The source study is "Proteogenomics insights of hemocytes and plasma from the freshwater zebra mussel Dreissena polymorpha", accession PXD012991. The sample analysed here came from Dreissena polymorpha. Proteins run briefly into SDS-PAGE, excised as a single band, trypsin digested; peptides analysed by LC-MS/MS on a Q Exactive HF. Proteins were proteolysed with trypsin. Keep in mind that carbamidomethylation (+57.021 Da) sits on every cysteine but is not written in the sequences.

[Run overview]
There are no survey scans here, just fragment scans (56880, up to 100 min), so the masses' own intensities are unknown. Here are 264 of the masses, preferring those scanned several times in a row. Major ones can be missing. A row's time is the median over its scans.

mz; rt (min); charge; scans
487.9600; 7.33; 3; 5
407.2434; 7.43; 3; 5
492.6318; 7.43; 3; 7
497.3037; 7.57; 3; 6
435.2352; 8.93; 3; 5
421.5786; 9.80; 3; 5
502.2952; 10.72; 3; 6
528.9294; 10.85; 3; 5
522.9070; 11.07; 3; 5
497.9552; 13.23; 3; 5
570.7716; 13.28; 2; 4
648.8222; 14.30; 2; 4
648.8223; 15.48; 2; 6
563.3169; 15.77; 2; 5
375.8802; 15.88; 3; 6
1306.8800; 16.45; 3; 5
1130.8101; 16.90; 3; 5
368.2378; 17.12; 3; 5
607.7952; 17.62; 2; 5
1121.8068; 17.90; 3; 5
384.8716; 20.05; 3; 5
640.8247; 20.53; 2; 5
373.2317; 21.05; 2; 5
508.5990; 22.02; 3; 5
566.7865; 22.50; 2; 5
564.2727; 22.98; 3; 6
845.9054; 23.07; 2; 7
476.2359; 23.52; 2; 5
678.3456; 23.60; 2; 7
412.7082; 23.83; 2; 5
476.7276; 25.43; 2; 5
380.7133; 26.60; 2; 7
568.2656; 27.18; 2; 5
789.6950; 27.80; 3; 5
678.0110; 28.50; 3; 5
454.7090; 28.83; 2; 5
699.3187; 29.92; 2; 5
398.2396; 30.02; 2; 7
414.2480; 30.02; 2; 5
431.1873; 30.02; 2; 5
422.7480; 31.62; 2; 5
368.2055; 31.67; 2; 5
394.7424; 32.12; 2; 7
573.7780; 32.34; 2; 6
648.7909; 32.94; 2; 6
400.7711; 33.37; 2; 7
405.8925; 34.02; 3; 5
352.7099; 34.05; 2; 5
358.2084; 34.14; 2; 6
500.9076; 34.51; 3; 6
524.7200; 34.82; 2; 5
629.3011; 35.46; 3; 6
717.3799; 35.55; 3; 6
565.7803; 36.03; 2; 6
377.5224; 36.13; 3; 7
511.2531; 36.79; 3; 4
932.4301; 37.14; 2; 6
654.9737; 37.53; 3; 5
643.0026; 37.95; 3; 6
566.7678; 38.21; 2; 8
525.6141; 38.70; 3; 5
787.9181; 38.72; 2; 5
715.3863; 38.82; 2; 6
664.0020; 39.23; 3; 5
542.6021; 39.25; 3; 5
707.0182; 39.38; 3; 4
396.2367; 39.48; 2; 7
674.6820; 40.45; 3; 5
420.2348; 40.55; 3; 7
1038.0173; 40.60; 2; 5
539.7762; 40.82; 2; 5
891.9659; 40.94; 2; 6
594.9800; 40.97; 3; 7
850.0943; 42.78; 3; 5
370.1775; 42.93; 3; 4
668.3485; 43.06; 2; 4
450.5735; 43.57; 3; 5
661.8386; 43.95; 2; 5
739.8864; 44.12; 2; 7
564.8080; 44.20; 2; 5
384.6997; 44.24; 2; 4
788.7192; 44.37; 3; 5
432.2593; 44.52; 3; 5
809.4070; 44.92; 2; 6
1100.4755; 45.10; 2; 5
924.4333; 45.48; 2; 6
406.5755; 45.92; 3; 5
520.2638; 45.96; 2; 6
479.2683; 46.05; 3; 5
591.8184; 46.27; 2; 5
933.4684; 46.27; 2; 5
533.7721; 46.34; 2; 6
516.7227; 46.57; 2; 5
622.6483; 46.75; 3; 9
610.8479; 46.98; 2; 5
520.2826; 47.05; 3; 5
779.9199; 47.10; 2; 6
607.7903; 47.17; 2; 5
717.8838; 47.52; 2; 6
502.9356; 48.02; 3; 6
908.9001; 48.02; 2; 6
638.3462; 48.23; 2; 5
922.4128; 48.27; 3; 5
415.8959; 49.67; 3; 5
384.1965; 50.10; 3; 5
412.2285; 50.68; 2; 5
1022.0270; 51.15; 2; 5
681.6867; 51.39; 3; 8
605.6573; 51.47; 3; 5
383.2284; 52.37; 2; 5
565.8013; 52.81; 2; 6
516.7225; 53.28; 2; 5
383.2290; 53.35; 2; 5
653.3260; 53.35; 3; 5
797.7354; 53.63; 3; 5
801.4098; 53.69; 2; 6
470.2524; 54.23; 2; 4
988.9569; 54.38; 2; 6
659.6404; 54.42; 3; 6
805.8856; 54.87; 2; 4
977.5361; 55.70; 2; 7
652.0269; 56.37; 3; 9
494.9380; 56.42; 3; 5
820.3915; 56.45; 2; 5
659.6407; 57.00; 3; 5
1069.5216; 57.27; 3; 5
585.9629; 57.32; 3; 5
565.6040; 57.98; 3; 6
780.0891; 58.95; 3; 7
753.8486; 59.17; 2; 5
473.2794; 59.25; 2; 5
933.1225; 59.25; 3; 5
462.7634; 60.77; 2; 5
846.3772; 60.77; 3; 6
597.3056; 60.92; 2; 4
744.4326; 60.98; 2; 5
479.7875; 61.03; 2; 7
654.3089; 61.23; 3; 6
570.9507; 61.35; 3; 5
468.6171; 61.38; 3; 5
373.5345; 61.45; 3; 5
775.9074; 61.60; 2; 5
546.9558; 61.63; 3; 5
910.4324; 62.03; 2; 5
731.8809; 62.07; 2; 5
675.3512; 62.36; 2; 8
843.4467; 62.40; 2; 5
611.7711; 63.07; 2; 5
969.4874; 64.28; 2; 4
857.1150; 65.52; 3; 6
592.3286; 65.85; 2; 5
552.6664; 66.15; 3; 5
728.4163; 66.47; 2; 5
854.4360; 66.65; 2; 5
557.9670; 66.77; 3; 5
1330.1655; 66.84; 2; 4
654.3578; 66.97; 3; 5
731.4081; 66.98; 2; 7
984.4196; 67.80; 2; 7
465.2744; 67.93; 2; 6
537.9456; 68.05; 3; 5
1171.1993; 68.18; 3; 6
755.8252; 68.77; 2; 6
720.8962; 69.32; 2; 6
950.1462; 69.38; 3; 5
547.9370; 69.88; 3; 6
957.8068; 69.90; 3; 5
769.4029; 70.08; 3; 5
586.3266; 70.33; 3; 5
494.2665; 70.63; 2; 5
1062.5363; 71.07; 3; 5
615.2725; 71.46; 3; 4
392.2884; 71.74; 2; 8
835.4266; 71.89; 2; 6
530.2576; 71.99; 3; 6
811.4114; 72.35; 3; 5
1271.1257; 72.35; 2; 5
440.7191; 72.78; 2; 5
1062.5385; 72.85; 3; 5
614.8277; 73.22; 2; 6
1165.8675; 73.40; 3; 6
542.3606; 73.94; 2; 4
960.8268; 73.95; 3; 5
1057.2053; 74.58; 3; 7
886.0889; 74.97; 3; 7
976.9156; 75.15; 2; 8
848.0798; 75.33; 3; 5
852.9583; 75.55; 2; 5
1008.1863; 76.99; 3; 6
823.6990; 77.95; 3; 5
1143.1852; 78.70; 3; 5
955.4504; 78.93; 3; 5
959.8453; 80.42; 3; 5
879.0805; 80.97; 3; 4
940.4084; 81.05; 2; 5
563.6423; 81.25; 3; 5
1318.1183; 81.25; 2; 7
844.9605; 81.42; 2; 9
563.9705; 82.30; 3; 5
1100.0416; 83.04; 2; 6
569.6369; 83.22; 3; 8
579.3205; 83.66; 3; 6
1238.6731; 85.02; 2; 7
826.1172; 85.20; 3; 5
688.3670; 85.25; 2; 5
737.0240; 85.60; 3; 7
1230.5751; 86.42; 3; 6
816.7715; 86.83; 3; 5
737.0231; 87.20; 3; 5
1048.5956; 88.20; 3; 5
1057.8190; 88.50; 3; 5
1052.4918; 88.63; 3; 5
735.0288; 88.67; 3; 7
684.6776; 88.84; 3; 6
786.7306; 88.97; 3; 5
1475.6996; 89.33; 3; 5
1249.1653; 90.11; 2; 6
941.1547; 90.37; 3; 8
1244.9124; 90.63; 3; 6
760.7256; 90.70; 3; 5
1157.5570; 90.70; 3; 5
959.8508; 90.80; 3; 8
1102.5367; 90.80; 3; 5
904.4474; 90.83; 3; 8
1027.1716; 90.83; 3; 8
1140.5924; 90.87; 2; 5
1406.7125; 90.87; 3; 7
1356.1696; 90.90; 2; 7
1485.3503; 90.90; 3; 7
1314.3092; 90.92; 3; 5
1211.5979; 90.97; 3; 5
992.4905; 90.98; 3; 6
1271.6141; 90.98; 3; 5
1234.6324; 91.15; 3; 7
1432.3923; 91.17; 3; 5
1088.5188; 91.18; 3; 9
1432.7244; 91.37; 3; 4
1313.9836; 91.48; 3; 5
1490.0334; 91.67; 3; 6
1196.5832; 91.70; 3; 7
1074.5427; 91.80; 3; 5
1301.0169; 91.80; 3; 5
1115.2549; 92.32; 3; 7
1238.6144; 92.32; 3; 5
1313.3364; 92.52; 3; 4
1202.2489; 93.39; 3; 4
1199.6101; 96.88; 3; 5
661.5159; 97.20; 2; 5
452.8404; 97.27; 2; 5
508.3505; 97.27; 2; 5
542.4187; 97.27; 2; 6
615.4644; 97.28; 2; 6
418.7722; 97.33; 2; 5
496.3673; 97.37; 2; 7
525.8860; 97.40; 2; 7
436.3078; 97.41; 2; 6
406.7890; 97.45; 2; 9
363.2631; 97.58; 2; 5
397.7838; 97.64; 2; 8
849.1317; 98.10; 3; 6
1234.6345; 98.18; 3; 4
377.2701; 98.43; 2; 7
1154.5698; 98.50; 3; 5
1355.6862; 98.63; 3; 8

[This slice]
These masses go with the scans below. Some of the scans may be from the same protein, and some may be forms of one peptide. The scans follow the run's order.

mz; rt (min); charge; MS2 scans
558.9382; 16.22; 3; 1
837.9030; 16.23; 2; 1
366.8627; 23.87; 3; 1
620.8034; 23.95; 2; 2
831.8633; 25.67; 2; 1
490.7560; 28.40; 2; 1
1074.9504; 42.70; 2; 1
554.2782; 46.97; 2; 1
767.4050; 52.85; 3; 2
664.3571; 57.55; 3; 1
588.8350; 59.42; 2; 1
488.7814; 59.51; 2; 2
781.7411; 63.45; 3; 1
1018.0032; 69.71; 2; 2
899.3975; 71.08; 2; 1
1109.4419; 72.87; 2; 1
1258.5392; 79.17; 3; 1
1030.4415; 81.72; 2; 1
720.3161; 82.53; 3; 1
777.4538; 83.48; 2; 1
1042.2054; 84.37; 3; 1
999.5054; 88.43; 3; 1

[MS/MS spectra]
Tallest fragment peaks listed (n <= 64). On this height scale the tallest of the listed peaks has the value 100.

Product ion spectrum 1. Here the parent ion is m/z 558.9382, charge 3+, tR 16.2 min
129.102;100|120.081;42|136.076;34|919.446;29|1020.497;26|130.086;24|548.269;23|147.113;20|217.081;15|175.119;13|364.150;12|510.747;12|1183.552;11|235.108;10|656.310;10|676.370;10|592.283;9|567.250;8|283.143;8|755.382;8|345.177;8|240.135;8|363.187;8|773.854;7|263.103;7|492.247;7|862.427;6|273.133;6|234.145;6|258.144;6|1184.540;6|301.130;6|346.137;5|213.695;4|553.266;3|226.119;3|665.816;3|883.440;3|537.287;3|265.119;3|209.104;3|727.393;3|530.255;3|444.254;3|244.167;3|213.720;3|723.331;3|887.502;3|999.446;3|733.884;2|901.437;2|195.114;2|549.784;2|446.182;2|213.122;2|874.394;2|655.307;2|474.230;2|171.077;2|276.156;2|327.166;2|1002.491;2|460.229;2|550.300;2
Fragment ions: 120.08: immonium F, 129.10: y1-H2O, 130.09: y1-NH3, 136.08: immonium Y, 147.11: y1, 213.12: b2-NH3, 217.08: int. TD, 235.11: int. DF-CO, 258.14: y2-H2O, 263.10: int. DF, 265.12: int. YT, 276.16: y2, 327.17: b3-H2O, 345.18: b3, 346.14: int. TDF-H2O, 363.19: y3, 364.15: int. TDF, 460.23: y9++, 474.23: b4-H2O, 492.25: b4, 510.75: y10++, 530.26: y5-H2O, 548.27: y5, 553.27: parent-NH3+++, 592.28: y11++, 655.31: b5, 665.82: y12++, 676.37: y6, 723.33: y13++, 773.85: y14++, 862.43: y8, 901.44: y9-H2O, 919.45: y9, 999.45: b9, 1002.49: y10-H2O, 1020.50: y10, 1183.55: y11
Suggested sequence: KTDFYTGGEKGQSEK
Confidence in the match: 99%
From: Nuclear migration protein nudC (DPMN_055280, A0A9D4HQI4)

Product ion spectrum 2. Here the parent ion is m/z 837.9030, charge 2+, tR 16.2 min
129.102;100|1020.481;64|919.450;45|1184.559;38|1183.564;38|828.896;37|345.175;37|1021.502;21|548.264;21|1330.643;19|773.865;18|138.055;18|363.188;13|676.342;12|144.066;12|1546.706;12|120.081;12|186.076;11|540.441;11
Same neutral mass as scan 1, in a different charge state and at about the same time. Shared peaks include scan 1's b3, y3, y5, y9, y10, y11 and y14++.
Fragment ions: 120.08: immonium F, 129.10: y1-H2O, 345.18: b3, 363.19: y3, 548.26: y5, 773.87: y14++, 828.90: parent-H2O++, 919.45: y9, 1020.48: y10, 1183.56: y11, 1184.56: b11, 1330.64: y12, 1546.71: y14
Suggested sequence: KTDFYTGGEKGQSEK
Confidence in the match: 99%
From: Nuclear migration protein nudC (DPMN_055280, A0A9D4HQI4)

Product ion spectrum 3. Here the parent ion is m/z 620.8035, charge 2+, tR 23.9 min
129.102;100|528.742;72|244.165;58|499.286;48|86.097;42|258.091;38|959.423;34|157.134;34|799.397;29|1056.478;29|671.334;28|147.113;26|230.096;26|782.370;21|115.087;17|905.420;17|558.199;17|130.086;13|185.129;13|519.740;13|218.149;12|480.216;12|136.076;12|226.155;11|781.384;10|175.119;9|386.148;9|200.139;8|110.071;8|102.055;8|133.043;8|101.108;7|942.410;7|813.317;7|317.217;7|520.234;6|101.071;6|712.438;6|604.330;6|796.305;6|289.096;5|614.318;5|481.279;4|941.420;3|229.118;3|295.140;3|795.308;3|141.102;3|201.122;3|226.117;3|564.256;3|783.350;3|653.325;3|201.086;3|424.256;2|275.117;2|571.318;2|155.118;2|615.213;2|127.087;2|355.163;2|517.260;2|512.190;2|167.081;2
Fragment ions: 86.10: immonium L/I, 101.07: immonium Q, 101.11: immonium K, 129.10: y1-H2O, 130.09: y1-NH3, 133.04: immonium C(cam), 147.11: y1, 157.13: a2, 185.13: b2, 226.16: y2-H2O, 230.10: int. PC-CO, 244.17: y2, 258.09: int. PC, 289.10: int. CQ, 386.15: int. PCQ, 424.26: y4-H2O, 480.22: y9++, 481.28: y5-H2O, 499.29: y5, 519.74: y10-H2O++, 520.23: y10-NH3++, 528.74: y10++, 558.20: int. PCQGD, 564.26: y11++, 614.32: y6, 653.33: y7-H2O, 671.33: y7, 781.38: y8-H2O, 782.37: y8-NH3, 799.40: y8, 941.42: y9-H2O, 959.42: y9, 1056.48: y10
Suggested sequence: LAPCQGDGPTPK
Confidence in the match: 99%
From: Cathepsin B-like cysteine proteinase (DPMN_021154, A0A9D4SAV5)

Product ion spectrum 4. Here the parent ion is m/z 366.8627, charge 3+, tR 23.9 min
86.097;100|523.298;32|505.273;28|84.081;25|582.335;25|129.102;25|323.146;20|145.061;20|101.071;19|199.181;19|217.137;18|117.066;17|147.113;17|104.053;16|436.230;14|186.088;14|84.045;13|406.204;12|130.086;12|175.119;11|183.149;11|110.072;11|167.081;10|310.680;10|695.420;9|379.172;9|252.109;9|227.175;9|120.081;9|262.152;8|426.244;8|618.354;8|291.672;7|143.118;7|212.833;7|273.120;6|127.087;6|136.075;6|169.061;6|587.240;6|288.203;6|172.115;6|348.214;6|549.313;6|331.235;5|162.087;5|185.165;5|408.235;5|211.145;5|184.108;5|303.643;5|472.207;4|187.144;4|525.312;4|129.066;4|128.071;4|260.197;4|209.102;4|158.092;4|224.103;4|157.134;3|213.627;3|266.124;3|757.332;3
Fragment ions: 84.05: immonium Q-NH3, 84.08: immonium K-NH3, 86.10: immonium L/I, 101.07: immonium Q, 104.05: immonium M, 110.07: immonium H, 117.07: a2, 129.10: y1-H2O, 130.09: y1-NH3, 145.06: b2, 147.11: y1, 252.11: int. GGH, 260.20: y2, 266.12: int. GHA, 273.12: b3, 291.67: y6++, 323.15: int. GGHA, 331.24: y3, 348.21: y7++, 525.31: y5, 582.34: y6, 695.42: y7
Suggested sequence: SGQMLGGHAIK
Confidence in the match: 99%
From: Cathepsin B-like cysteine proteinase (DPMN_021154, A0A9D4SAV5)

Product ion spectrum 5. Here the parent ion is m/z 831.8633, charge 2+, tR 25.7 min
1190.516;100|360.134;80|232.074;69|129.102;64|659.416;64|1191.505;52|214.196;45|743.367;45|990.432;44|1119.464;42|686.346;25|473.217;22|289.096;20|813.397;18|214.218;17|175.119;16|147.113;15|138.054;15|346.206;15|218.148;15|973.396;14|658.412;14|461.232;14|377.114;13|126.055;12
Fragment ions: 129.10: y1-H2O, 147.11: y1, 218.15: y2, 232.07: b2, 289.10: int. CQ, 346.21: y3, 360.13: b3, 377.11: int. ECS, 461.23: y4, 473.22: b4, 686.35: y6, 743.37: y7, 973.40: y9-NH3, 990.43: y9, 1119.46: y10, 1190.52: y11
Suggested sequence: ACQIAECSGPQDQAK
Confidence in the match: 99%
From: Uncharacterized protein (DPMN_051845, A0A9D4CKJ6)

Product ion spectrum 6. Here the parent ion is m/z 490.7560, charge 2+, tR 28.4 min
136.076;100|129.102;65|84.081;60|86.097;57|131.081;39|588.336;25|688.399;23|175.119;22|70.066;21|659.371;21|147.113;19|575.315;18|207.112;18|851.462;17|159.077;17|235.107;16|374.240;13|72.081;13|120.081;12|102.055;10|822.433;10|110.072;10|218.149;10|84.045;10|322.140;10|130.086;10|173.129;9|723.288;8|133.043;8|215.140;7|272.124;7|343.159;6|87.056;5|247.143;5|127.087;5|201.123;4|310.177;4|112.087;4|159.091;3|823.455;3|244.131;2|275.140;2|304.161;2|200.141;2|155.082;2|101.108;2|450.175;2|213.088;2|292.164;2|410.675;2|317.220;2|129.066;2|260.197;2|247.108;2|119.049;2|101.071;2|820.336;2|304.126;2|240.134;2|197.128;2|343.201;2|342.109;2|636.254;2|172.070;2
Fragment ions: 72.08: immonium V, 84.08: immonium K-NH3, 101.11: immonium K, 129.10: y1-H2O, 130.09: y1-NH3, 131.08: a2, 136.08: immonium Y, 147.11: y1, 159.08: b2, 200.14: y2-H2O, 201.12: y2-NH3, 218.15: y2, 272.12: int. VN[Deamidated]G, 304.13: b3-H2O, 317.22: y3, 322.14: b3, 343.16: int. AVN[Deamidated]G, 374.24: y4, 588.34: y6, 659.37: y7, 822.43: y8
Suggested sequence: SAYAVN[Deamidated]GVAK
Confidence in the match: 98%
From: Cathepsin B-like cysteine proteinase (DPMN_021154, A0A9D4SAV5)

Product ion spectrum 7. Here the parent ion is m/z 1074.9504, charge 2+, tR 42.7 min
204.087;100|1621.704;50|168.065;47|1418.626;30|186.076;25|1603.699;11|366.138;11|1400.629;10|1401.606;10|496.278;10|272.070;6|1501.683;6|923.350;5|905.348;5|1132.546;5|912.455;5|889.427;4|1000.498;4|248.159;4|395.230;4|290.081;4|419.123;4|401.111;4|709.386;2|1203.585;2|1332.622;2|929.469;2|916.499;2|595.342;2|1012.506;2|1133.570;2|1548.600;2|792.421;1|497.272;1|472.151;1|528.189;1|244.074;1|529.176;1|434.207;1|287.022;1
Fragment ions: 168.07: HexNAc-2H2O oxonium, 186.08: HexNAc-H2O oxonium, 204.09: HexNAc oxonium, 248.16: y2, 272.07: b2-H2O, 290.08: b2, 366.14: HexHexNAc oxonium, 395.23: y3, 401.11: b3-H2O, 419.12: b3, 472.15: b4-H2O, 496.28: y4, 528.19: Hex2HexNAc oxonium, 529.18: b5-H2O, 595.34: y5, 709.39: y6, 905.35: b8-H2O, 912.46: y8-NH3, 923.35: b8, 929.47: y8, 1000.50: y9, 1418.63: Y0, 1621.70: Y1
Suggested sequence: ECEAGYN[Glycan:HexNAc2Hex2]VTFTK
Confidence in the match: 90%
From: Cathepsin B-like cysteine proteinase (DPMN_021154, A0A9D4SAV5)

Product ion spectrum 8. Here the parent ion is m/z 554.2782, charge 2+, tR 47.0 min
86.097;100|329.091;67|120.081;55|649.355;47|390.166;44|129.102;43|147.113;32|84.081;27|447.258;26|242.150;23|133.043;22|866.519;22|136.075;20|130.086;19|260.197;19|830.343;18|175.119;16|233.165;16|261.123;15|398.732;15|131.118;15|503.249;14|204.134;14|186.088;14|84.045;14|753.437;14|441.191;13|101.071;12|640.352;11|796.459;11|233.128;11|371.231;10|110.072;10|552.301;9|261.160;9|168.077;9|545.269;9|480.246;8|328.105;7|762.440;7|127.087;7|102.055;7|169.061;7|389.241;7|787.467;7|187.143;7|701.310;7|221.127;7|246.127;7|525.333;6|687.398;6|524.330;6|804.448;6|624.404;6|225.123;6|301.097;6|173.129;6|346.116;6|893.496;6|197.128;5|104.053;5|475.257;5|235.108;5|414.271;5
Fragment ions: 84.05: immonium E-H2O, 84.08: immonium K-NH3, 86.10: immonium L/I, 101.07: a1, 102.06: immonium E, 129.10: y1-H2O, 130.09: y1-NH3, 133.04: immonium C(cam), 136.08: immonium Y, 147.11: y1, 168.08: b2-H2O, 169.06: b2-NH3, 186.09: b2, 233.13: int. PY-CO, 260.20: y2, 261.12: int. PY, 328.11: b3-H2O, 329.09: b3-NH3, 346.12: b3, 371.23: y3-H2O, 389.24: y3, 390.17: int. PYE, 441.19: b4-H2O, 503.25: int. LPYE, 545.27: parent-H2O++, 552.30: y4, 649.36: y5, 701.31: b6-H2O, 762.44: y6, 830.34: b7-H2O
Suggested sequence: QGCLPYEIK
Confidence in the match: 99%
From: Cathepsin B-like cysteine proteinase (DPMN_021154, A0A9D4SAV5)

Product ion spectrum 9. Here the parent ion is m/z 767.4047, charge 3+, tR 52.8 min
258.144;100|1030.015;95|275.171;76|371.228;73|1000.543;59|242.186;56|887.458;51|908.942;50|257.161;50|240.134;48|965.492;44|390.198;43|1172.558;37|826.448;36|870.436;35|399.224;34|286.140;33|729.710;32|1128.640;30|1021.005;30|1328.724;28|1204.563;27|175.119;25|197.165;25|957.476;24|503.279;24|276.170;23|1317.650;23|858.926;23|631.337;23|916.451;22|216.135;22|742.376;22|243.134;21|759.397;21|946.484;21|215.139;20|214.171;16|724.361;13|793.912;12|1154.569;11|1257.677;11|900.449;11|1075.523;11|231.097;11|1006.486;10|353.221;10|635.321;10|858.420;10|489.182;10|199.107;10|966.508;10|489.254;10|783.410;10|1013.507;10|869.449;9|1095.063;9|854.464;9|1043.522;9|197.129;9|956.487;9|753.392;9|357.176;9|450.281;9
Fragment ions: 197.13: int. LT-H2O, 215.14: int. LT, 231.10: int. TE, 242.19: b2, 243.13: int. EL, 257.16: y2-H2O, 258.14: y2-NH3, 275.17: y2, 353.22: b3-H2O, 357.18: int. QLD, 371.23: b3, 390.20: y3, 489.18: int. TEEE, 503.28: y4, 631.34: y5, 729.71: y18+++, 742.38: y6-NH3, 759.40: y6, 793.91: y13++, 858.42: y14++, 869.45: y7-H2O, 870.44: y7-NH3, 887.46: y7, 900.45: y15-NH3++, 908.94: y15++, 956.49: y16-H2O++, 965.49: y16++, 1000.54: y8, 1013.51: b17++, 1021.01: y17-H2O++, 1030.02: y17++, 1043.52: b9, 1128.64: y9, 1154.57: b10-H2O, 1172.56: b10, 1257.68: y10, 1328.72: y11
Suggested sequence: IKELTEEEAEKLQQQLDQK
Confidence in the match: 99%
From: Nuclear migration protein nudC (DPMN_055280, A0A9D4HQI4)

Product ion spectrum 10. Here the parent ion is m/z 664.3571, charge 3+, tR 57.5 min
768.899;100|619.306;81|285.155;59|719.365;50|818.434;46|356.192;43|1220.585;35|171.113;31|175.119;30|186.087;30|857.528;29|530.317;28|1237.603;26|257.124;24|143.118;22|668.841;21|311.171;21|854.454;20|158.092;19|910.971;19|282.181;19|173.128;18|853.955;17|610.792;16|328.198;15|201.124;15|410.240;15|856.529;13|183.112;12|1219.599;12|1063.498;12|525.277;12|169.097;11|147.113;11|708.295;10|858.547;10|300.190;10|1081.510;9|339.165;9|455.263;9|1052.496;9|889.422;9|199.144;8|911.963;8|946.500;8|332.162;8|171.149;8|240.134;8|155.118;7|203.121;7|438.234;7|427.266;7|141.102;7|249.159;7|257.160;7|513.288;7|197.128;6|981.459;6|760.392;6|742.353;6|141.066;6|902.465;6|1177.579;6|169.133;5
Fragment ions: none
Suggested sequence: no peptide assigned

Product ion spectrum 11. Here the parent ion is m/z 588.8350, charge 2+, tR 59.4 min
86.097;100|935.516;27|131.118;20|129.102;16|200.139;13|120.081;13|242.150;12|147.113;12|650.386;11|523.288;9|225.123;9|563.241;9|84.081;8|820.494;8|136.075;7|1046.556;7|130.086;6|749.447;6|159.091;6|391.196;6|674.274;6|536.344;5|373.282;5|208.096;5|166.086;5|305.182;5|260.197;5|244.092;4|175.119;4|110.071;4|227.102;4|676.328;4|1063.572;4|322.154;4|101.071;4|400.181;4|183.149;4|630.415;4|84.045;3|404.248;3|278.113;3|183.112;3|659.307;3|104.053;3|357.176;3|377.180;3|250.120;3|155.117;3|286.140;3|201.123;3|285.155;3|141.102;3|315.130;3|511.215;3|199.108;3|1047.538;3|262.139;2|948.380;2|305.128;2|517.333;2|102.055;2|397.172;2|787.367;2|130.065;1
Fragment ions: 84.05: immonium Q-NH3, 84.08: immonium K-NH3, 86.10: immonium L/I, 101.07: immonium Q, 129.10: y1-H2O, 130.09: y1-NH3, 136.08: immonium Y, 147.11: y1, 225.12: b2-NH3, 242.15: b2, 244.09: int. QD, 250.12: int. NY-CO, 260.20: y2, 278.11: int. NY, 285.16: int. AVN, 286.14: int. DAV, 315.13: int. QDA, 357.18: b3, 373.28: y3, 377.18: int. VNY, 391.20: int. NYL, 400.18: int. DAVN, 523.29: y9-H2O++, 536.34: y4, 650.39: y5, 749.45: y6, 787.37: b7-NH3, 820.49: y7, 935.52: y8, 1046.56: y9-NH3, 1063.57: y9
Suggested sequence: IQDAVNYLIK
Confidence in the match: 99%
From: Uncharacterized protein (DPMN_014660, A0A9D4NA31)

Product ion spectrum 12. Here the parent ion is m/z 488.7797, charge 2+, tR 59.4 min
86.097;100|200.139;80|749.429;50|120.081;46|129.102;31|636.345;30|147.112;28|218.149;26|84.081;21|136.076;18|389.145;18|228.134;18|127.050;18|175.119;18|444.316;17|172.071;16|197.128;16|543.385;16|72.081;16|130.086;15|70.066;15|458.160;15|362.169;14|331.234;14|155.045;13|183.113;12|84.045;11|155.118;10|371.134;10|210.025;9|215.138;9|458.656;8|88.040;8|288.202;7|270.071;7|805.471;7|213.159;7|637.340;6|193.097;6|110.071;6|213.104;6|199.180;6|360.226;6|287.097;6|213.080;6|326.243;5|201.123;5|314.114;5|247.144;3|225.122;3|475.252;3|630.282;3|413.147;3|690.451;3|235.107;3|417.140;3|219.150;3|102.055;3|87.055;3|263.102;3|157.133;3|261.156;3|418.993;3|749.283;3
Fragment ions: 72.08: immonium V, 84.08: immonium K-NH3, 86.10: immonium L/I, 87.06: immonium N, 88.04: immonium D, 120.08: immonium F, 129.10: y1-H2O, 130.09: y1-NH3, 147.11: y1, 155.05: b2-NH3, 172.07: b2, 200.14: y2-H2O, 201.12: y2-NH3, 218.15: y2, 270.07: b3-NH3, 287.10: b3, 326.24: int. VLL, 331.23: y3, 360.23: int. FVL, 362.17: int. DFV, 417.14: b4-NH3, 444.32: y4, 475.25: int. DFVL, 543.39: y5, 690.45: y6, 805.47: y7
Suggested sequence: GNDFVLLAK
Confidence in the match: 90%
From: Uncharacterized protein (DPMN_014660, A0A9D4NA31)

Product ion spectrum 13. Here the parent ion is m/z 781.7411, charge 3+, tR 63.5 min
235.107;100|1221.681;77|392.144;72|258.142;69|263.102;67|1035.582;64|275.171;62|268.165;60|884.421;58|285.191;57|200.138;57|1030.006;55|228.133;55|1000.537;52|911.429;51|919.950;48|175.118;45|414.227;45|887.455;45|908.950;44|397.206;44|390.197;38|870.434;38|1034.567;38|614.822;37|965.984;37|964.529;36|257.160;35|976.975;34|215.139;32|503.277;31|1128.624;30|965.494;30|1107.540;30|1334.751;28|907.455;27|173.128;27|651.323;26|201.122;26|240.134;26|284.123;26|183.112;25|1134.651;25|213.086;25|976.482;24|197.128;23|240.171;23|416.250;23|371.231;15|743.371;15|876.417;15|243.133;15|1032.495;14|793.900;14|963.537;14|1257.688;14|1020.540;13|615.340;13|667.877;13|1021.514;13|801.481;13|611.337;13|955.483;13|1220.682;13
Compared with scan 9, the neutral mass is about 43.01 Da heavier. The peaks in common include scan 9's y7, y8, y9, y10, y13++, y15++, y16++ and y17++. Shifted by that mass: scan 9's b2 to 285.19, b3 to 414.23.
Fragment ions: 257.16: y2-H2O, 258.14: y2-NH3, 268.17: b2-NH3, 275.17: y2, 285.19: b2, 390.20: y3, 397.21: b3-NH3, 414.23: b3, 503.28: y4, 611.34: b5-NH3, 793.90: y13++, 870.43: y7-NH3, 887.46: y7, 908.95: y15++, 965.49: y16++, 1000.54: y8, 1021.51: y17-NH3++, 1030.01: y17++, 1128.62: y9, 1257.69: y10
Suggested sequence: IK[Carbamyl]ELTEEEAEKLQQQLDQK
Confidence in the match: 85%
From: Nuclear migration protein nudC (DPMN_055280, A0A9D4HQI4)

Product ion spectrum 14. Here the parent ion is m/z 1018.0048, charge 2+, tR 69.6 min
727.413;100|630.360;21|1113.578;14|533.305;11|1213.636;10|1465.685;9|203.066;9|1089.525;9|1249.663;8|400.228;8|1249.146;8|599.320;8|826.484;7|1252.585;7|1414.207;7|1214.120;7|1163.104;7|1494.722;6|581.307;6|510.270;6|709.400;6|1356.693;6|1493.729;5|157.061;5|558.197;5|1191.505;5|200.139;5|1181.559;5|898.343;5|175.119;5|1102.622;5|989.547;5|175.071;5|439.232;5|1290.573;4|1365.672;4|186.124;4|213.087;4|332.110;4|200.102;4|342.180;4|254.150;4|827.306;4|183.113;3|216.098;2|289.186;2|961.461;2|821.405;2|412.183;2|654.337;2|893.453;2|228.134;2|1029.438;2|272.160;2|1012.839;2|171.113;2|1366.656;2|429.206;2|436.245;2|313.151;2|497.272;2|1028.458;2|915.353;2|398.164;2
Fragment ions: 200.10: b2, 200.14: y2-H2O, 216.10: int. TN, 272.16: y3-NH3, 289.19: y3, 342.18: int. PPF, 398.16: b4-NH3, 439.23: int. PPPF, 510.27: int. PPPFA, 533.31: y5, 558.20: b5-NH3, 581.31: int. PPPFAA, 630.36: y6, 727.41: y7, 826.48: y8, 915.35: b9-H2O, 989.55: y9, 1028.46: b10-H2O, 1029.44: b10-NH3, 1102.62: y10, 1191.51: b11-H2O, 1290.57: b12-H2O
Suggested sequence: QATNCDATAIYVPPPFAAK
Confidence in the match: 90%
From: Succinate--CoA ligase [ADP/GDP-forming] subunit alpha, mitochondrial (DPMN_165369, A0A9D4IWB7)

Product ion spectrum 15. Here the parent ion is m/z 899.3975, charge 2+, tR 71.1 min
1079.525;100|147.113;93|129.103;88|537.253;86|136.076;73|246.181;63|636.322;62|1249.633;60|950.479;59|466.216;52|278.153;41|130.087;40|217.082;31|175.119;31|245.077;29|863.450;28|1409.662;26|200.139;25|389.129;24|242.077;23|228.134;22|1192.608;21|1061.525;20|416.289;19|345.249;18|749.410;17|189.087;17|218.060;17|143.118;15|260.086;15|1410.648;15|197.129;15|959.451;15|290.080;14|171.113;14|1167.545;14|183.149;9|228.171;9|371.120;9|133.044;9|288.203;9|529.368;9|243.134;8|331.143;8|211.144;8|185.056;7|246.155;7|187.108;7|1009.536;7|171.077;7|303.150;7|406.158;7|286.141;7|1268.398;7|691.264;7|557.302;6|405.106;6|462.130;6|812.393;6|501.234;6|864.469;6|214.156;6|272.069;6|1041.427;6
Fragment ions: 129.10: y1-H2O, 130.09: y1-NH3, 133.04: immonium C(cam), 143.12: int. GI-CO, 147.11: y1, 171.11: int. GI, 189.09: int. ES-CO, 200.14: int. NI-CO, 217.08: int. ES, 218.06: int. CG, 228.13: int. NI, 242.08: b3-H2O, 243.13: int. IE, 245.08: int. DE, 260.09: b3, 272.07: int. EC-H2O, 278.15: y2, 290.08: int. EC, 331.14: int. CGI, 371.12: b4-H2O, 389.13: b4, 405.11: int. DEC, 462.13: int. DECG, 466.22: y4, 537.25: y5, 636.32: y6, 749.41: y7, 863.45: y8, 950.48: y9, 1079.53: y10, 1192.61: y11, 1249.63: y12, 1409.66: y13
Suggested sequence: GSDECGIESNIVAGMMK
Confidence in the match: 99%
From: Cathepsin B-like cysteine proteinase (DPMN_021154, A0A9D4SAV5)

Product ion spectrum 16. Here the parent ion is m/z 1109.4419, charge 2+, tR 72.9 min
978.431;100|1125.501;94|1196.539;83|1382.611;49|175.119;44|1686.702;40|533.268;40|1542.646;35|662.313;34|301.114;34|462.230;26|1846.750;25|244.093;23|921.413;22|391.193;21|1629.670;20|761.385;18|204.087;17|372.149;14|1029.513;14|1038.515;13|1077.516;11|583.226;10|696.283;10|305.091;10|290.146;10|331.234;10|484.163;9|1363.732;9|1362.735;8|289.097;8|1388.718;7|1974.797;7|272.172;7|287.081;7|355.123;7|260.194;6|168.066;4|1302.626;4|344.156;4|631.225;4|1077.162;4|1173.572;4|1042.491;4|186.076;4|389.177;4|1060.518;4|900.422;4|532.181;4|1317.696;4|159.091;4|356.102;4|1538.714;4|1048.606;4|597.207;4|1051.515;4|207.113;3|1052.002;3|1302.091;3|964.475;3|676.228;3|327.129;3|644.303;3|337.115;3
Fragment ions: 159.09: immonium W, 175.12: y1, 244.09: b2, 287.08: int. CGS-H2O, 289.10: int. GAC, 290.15: y2, 301.11: b3, 305.09: int. CGS, 344.16: a4, 355.12: b4-NH3, 372.15: b4, 391.19: y3, 462.23: y4, 532.18: b5, 533.27: y5, 644.30: y6-H2O, 662.31: y6, 676.23: b7, 761.39: y7, 921.41: y8, 978.43: y9, 1125.50: y10, 1196.54: y11, 1382.61: y12, 1542.65: y13, 1629.67: y14, 1686.70: y15, 1846.75: y16, 1974.80: y18
Suggested sequence: DQGACGSCWAFGCVEAATDR
Confidence in the match: 99%
From: Cathepsin B-like cysteine proteinase (DPMN_021154, A0A9D4SAV5)

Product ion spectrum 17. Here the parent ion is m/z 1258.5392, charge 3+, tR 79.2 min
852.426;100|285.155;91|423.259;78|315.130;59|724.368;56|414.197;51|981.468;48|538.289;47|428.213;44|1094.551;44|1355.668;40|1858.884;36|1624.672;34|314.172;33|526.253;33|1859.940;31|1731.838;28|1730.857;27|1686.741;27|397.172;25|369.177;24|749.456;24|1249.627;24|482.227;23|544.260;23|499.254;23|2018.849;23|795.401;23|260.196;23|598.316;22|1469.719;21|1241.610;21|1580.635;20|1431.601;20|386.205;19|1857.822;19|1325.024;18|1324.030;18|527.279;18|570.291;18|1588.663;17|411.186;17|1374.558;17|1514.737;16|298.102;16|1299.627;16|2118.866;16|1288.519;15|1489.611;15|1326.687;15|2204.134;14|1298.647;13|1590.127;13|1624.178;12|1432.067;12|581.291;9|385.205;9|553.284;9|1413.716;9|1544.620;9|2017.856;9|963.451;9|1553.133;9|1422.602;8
Fragment ions: 260.20: y2, 285.16: b3, 314.17: int. AEL, 315.13: int. NAE, 385.21: int. AELA, 386.21: a4, 397.17: b4-NH3, 414.20: b4, 423.26: y3, 428.21: int. NAEL, 482.23: y8-H2O++, 527.28: b5, 538.29: y4, 581.29: b6-NH3, 598.32: b6, 724.37: y5, 795.40: y6, 852.43: y7, 963.45: y8-H2O, 981.47: y8, 1094.55: y9, 1241.61: y10, 1288.52: y22++, 1298.65: y11, 1324.03: y23++, 1355.67: y12, 1374.56: y24++, 1422.60: y25-NH3++, 1469.72: y13, 1544.62: y27-NH3++, 1553.13: y27++, 1588.66: y28++, 1624.18: y29++, 1624.67: y29++ iso1, 1686.74: y15, 1857.82: y17, 2017.86: y18, 2118.87: y19
Suggested sequence: VNAELAAEDLTACCHTCGNGCNGGFLEGAWDYLK
Confidence in the match: 99%
From: Cathepsin B-like cysteine proteinase (DPMN_021154, A0A9D4SAV5)

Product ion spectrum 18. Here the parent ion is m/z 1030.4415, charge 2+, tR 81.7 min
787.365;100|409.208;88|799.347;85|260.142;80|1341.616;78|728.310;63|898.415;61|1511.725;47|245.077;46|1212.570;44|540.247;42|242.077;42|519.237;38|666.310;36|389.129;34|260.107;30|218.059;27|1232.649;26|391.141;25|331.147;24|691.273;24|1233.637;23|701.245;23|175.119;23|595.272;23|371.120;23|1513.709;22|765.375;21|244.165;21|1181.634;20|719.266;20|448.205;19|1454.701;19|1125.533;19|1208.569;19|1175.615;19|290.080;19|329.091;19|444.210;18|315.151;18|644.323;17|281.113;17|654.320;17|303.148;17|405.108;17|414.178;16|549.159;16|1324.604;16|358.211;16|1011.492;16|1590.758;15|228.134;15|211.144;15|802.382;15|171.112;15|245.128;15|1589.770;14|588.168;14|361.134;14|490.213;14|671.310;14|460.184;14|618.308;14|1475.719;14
Compared with scan 15, this peptide measures about 262.09 Da heavier. Shared peaks include scan 15's b4. Moved by the same mass: that scan's y1 to 409.21 (y3 here), y2 to 540.25 (y4 here), y4 to 728.31 (y6 here), y5 to 799.35 (y7 here), y6 to 898.42 (y8 here).
Fragment ions: 171.11: int. GI, 218.06: int. CG, 228.13: int. NI, 242.08: b3-H2O, 245.08: int. DE, 260.11: int. AGM, 260.14: int. MK, 281.11: y2, 290.08: int. EC, 361.13: a4, 371.12: b4-H2O, 389.13: b4, 405.11: int. DEC, 409.21: y3, 444.21: int. IESN, 448.21: int. GMMK, 460.18: int. ECGI, 540.25: y4, 549.16: b5, 588.17: b6-H2O, 671.31: y12++, 691.27: a7, 719.27: b7, 728.31: y6, 799.35: y7, 898.42: y8, 1011.49: y9, 1125.53: y10, 1212.57: y11, 1341.62: y12, 1454.70: y13, 1511.73: y14
Suggested sequence: GSDECGIESNIVAGMMKFD
Confidence in the match: 99%
From: Cathepsin B-like cysteine proteinase (DPMN_021154, A0A9D4SAV5)

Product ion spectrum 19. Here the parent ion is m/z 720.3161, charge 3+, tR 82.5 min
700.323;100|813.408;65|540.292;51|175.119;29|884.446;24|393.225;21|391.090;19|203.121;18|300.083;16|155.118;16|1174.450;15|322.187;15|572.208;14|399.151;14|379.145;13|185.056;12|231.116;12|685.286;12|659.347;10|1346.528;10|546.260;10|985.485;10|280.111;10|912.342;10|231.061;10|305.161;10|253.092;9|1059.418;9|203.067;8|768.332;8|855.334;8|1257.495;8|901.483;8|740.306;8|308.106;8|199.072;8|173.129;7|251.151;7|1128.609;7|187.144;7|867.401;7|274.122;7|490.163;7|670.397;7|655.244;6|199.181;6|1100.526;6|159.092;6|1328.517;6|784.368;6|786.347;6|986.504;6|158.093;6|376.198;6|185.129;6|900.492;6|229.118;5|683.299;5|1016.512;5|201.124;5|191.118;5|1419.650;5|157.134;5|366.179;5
Fragment ions: 157.13: int. AL-CO, 158.09: y1-NH3, 175.12: y1, 185.13: int. AL, 203.07: a2, 231.06: b2, 251.15: int. IH, 253.09: int. HD, 274.12: int. LC, 280.11: int. CF-CO, 305.16: y2-NH3, 308.11: int. CF, 322.19: y2, 366.18: int. IHD, 376.20: y3-NH3, 379.15: int. CFA, 391.09: b3, 393.23: y3, 490.16: b4, 540.29: y4, 683.30: y5-NH3, 700.32: y5, 740.31: b6, 813.41: y6, 855.33: b7, 884.45: y7, 912.34: b8, 985.49: y8, 1059.42: b9, 1100.53: y9, 1174.45: b10, 1257.50: b11-H2O, 1328.52: b12-H2O, 1346.53: b12, 1419.65: y12
Suggested sequence: DDCVIHDGFDTALCFAFR
Confidence in the match: 99%
From: Uncharacterized protein (DPMN_014660, A0A9D4NA31)

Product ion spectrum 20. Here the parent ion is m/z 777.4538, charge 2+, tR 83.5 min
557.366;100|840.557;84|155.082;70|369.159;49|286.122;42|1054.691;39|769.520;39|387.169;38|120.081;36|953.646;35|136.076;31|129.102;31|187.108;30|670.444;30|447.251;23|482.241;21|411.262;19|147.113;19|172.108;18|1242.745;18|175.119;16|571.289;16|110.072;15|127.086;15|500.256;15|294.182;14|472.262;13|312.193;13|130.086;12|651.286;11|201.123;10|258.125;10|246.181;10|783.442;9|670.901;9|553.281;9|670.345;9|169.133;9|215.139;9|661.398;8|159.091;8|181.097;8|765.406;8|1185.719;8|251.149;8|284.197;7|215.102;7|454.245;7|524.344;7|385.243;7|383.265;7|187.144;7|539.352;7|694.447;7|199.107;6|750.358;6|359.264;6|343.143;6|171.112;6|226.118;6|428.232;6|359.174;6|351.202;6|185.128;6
Fragment ions: 129.10: y1-H2O, 130.09: y1-NH3, 147.11: y1, 187.11: a2, 215.10: b2, 246.18: y2, 284.20: int. IAV, 286.12: int. PGM, 294.18: int. IPT-H2O, 312.19: int. IPT, 359.26: y3, 385.24: int. TIAV, 387.17: int. PGMT, 411.26: int. VIPT, 500.26: int. PGMTI, 539.35: y5-H2O, 557.37: y5, 571.29: int. PGMTIA, 661.40: y13-H2O++, 670.44: y6, 769.52: y7, 840.56: y8, 953.65: y9, 1054.69: y10, 1185.72: y11, 1242.75: y12
Suggested sequence: DVPGMTIAVIPTLVK
Confidence in the match: 99%
From: Uncharacterized protein (DPMN_014660, A0A9D4NA31)

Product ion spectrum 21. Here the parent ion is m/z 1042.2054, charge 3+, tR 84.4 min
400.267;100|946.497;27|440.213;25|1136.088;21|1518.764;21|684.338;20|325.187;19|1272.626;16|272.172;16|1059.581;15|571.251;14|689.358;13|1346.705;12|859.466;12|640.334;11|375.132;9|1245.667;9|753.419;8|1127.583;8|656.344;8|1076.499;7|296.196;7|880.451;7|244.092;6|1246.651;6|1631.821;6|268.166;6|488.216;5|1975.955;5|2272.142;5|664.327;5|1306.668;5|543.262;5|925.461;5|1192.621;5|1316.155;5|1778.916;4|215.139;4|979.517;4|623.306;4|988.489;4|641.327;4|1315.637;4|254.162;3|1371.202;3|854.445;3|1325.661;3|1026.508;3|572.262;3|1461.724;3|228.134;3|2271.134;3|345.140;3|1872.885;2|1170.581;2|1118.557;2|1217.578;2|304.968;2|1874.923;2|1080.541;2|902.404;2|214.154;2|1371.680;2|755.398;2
Fragment ions: 228.13: int. VQ, 244.09: int. QD, 254.16: int. PR, 268.17: b3, 296.20: int. PVV, 325.19: int. PVQ, 345.14: int. TNE, 375.13: int. QDM, 400.27: y3, 440.21: int. PVQD, 488.22: int. QDML, 571.25: int. PVQDM, 640.33: int. PVVTNE, 684.34: int. PVQDML, 689.36: y6, 854.45: b8, 859.47: y8, 946.50: y9, 988.49: y18++, 1059.58: y10, 1127.58: y21-NH3++, 1136.09: y21++, 1192.62: y22++, 1245.67: y11, 1306.67: y24-H2O++, 1315.64: y24++, 1346.71: y12, 1461.72: y13, 1518.76: y14, 1631.82: y15, 1778.92: b17, 1874.92: y17, 1975.96: y18, 2271.13: y21, 2272.14: y21 iso1
Suggested sequence: VAPVQDMLPVVTNEIGDTWISGISSDPRK
Confidence in the match: 99%
From: Uncharacterized protein (DPMN_014660, A0A9D4NA31)

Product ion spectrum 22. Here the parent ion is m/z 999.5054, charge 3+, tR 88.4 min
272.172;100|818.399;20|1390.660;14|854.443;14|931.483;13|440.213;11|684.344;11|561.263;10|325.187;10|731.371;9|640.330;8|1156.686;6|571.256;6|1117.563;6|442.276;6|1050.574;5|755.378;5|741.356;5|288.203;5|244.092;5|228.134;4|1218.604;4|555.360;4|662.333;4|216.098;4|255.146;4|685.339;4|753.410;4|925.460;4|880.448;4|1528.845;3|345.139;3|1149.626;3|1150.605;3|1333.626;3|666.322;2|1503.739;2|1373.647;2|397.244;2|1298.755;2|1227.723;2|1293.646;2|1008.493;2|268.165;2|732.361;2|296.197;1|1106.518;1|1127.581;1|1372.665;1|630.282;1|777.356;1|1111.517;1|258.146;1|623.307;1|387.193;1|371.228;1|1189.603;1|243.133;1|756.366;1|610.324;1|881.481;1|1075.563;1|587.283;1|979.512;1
Relative to scan 21, the neutral mass is about 128.10 Da lighter. Shared peaks include that scan's b3 and b8. Shifted by that mass: that scan's y3 to 272.17 (y2 here), y6 to 561.26 (y5 here), y8 to 731.37 (y7 here), y9 to 818.40 (y8 here), y10 to 931.48 (y9 here).
Fragment ions: 216.10: int. TN, 228.13: int. VQ, 243.13: int. EI, 244.09: int. QD, 255.15: y2-NH3, 258.15: int. ISG, 268.17: b3, 272.17: y2, 296.20: int. PVV, 325.19: int. PVQ, 345.14: int. TNE, 371.23: int. ISGI, 387.19: y3, 397.24: int. PVVT, 440.21: int. PVQD, 561.26: y5, 571.26: int. PVQDM, 610.32: b6, 640.33: int. PVVTNE, 731.37: y7, 741.36: b7, 818.40: y8, 854.44: b8, 931.48: y9, 1050.57: b10, 1117.56: y10, 1149.63: b11, 1218.60: y11, 1333.63: y12, 1372.67: y13-H2O, 1373.65: y13-NH3, 1390.66: y13, 1503.74: y14
Suggested sequence: VAPVQDMLPVVTNEIGDTWISGISSDPR
Confidence in the match: 99%
From: Uncharacterized protein (DPMN_014660, A0A9D4NA31)

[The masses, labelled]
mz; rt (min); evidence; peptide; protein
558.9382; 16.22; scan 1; KTDFYTGGEKGQSEK; Nuclear migration protein nudC (A0A9D4HQI4)
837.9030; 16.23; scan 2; KTDFYTGGEKGQSEK; Nuclear migration protein nudC (A0A9D4HQI4)
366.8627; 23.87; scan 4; SGQMLGGHAIK; Cathepsin B-like cysteine proteinase (A0A9D4SAV5)
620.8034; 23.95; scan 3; LAPCQGDGPTPK; Cathepsin B-like cysteine proteinase (A0A9D4SAV5)
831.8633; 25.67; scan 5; ACQIAECSGPQDQAK; Uncharacterized protein (A0A9D4CKJ6)
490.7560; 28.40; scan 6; SAYAVN[Deamidated]GVAK; Cathepsin B-like cysteine proteinase (A0A9D4SAV5)
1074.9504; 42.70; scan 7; ECEAGYN[Glycan:HexNAc2Hex2]VTFTK; Cathepsin B-like cysteine proteinase (A0A9D4SAV5)
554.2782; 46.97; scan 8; QGCLPYEIK; Cathepsin B-like cysteine proteinase (A0A9D4SAV5)
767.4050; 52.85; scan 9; IKELTEEEAEKLQQQLDQK; Nuclear migration protein nudC (A0A9D4HQI4)
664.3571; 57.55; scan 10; unlabelled; -
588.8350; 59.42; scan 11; IQDAVNYLIK; Uncharacterized protein (A0A9D4NA31)
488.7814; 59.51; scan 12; GNDFVLLAK; Uncharacterized protein (A0A9D4NA31)
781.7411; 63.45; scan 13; IK[Carbamyl]ELTEEEAEKLQQQLDQK; Nuclear migration protein nudC (A0A9D4HQI4)
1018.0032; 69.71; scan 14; QATNCDATAIYVPPPFAAK; Succinate--CoA ligase [ADP/GDP-forming] subunit alpha, mitochondrial (A0A9D4IWB7)
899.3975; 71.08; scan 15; GSDECGIESNIVAGMMK; Cathepsin B-like cysteine proteinase (A0A9D4SAV5)
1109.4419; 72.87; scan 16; DQGACGSCWAFGCVEAATDR; Cathepsin B-like cysteine proteinase (A0A9D4SAV5)
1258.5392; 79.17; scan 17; VNAELAAEDLTACCHTCGNGCNGGFLEGAWDYLK; Cathepsin B-like cysteine proteinase (A0A9D4SAV5)
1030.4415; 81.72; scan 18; GSDECGIESNIVAGMMKFD; Cathepsin B-like cysteine proteinase (A0A9D4SAV5)
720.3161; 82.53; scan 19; DDCVIHDGFDTALCFAFR; Uncharacterized protein (A0A9D4NA31)
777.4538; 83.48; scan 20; DVPGMTIAVIPTLVK; Uncharacterized protein (A0A9D4NA31)
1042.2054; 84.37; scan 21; VAPVQDMLPVVTNEIGDTWISGISSDPRK; Uncharacterized protein (A0A9D4NA31)
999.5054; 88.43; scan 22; VAPVQDMLPVVTNEIGDTWISGISSDPR; Uncharacterized protein (A0A9D4NA31)

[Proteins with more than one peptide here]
- Scans 1, 2, 9 and 13: 2 peptides of Nuclear migration protein nudC (DPMN_055280, A0A9D4HQI4). These scans cover residues 36-50 and 101-119 of its 338 residues.
- Scans 3, 4, 6, 7, 8, 15, 16, 17 and 18: 9 peptides of Cathepsin B-like cysteine proteinase (DPMN_021154, A0A9D4SAV5). These scans cover residues 106-125, 134-167, 181-189, 199-210, 214-225, 232-241, 274-284 and 318-336 of its 336 residues.
- Scans 11, 12, 19, 20, 21 and 22: 6 peptides of Uncharacterized protein (DPMN_014660, A0A9D4NA31). These scans cover residues 189-203, 262-279, 320-348, 376-385 and 564-572 of its 776 residues.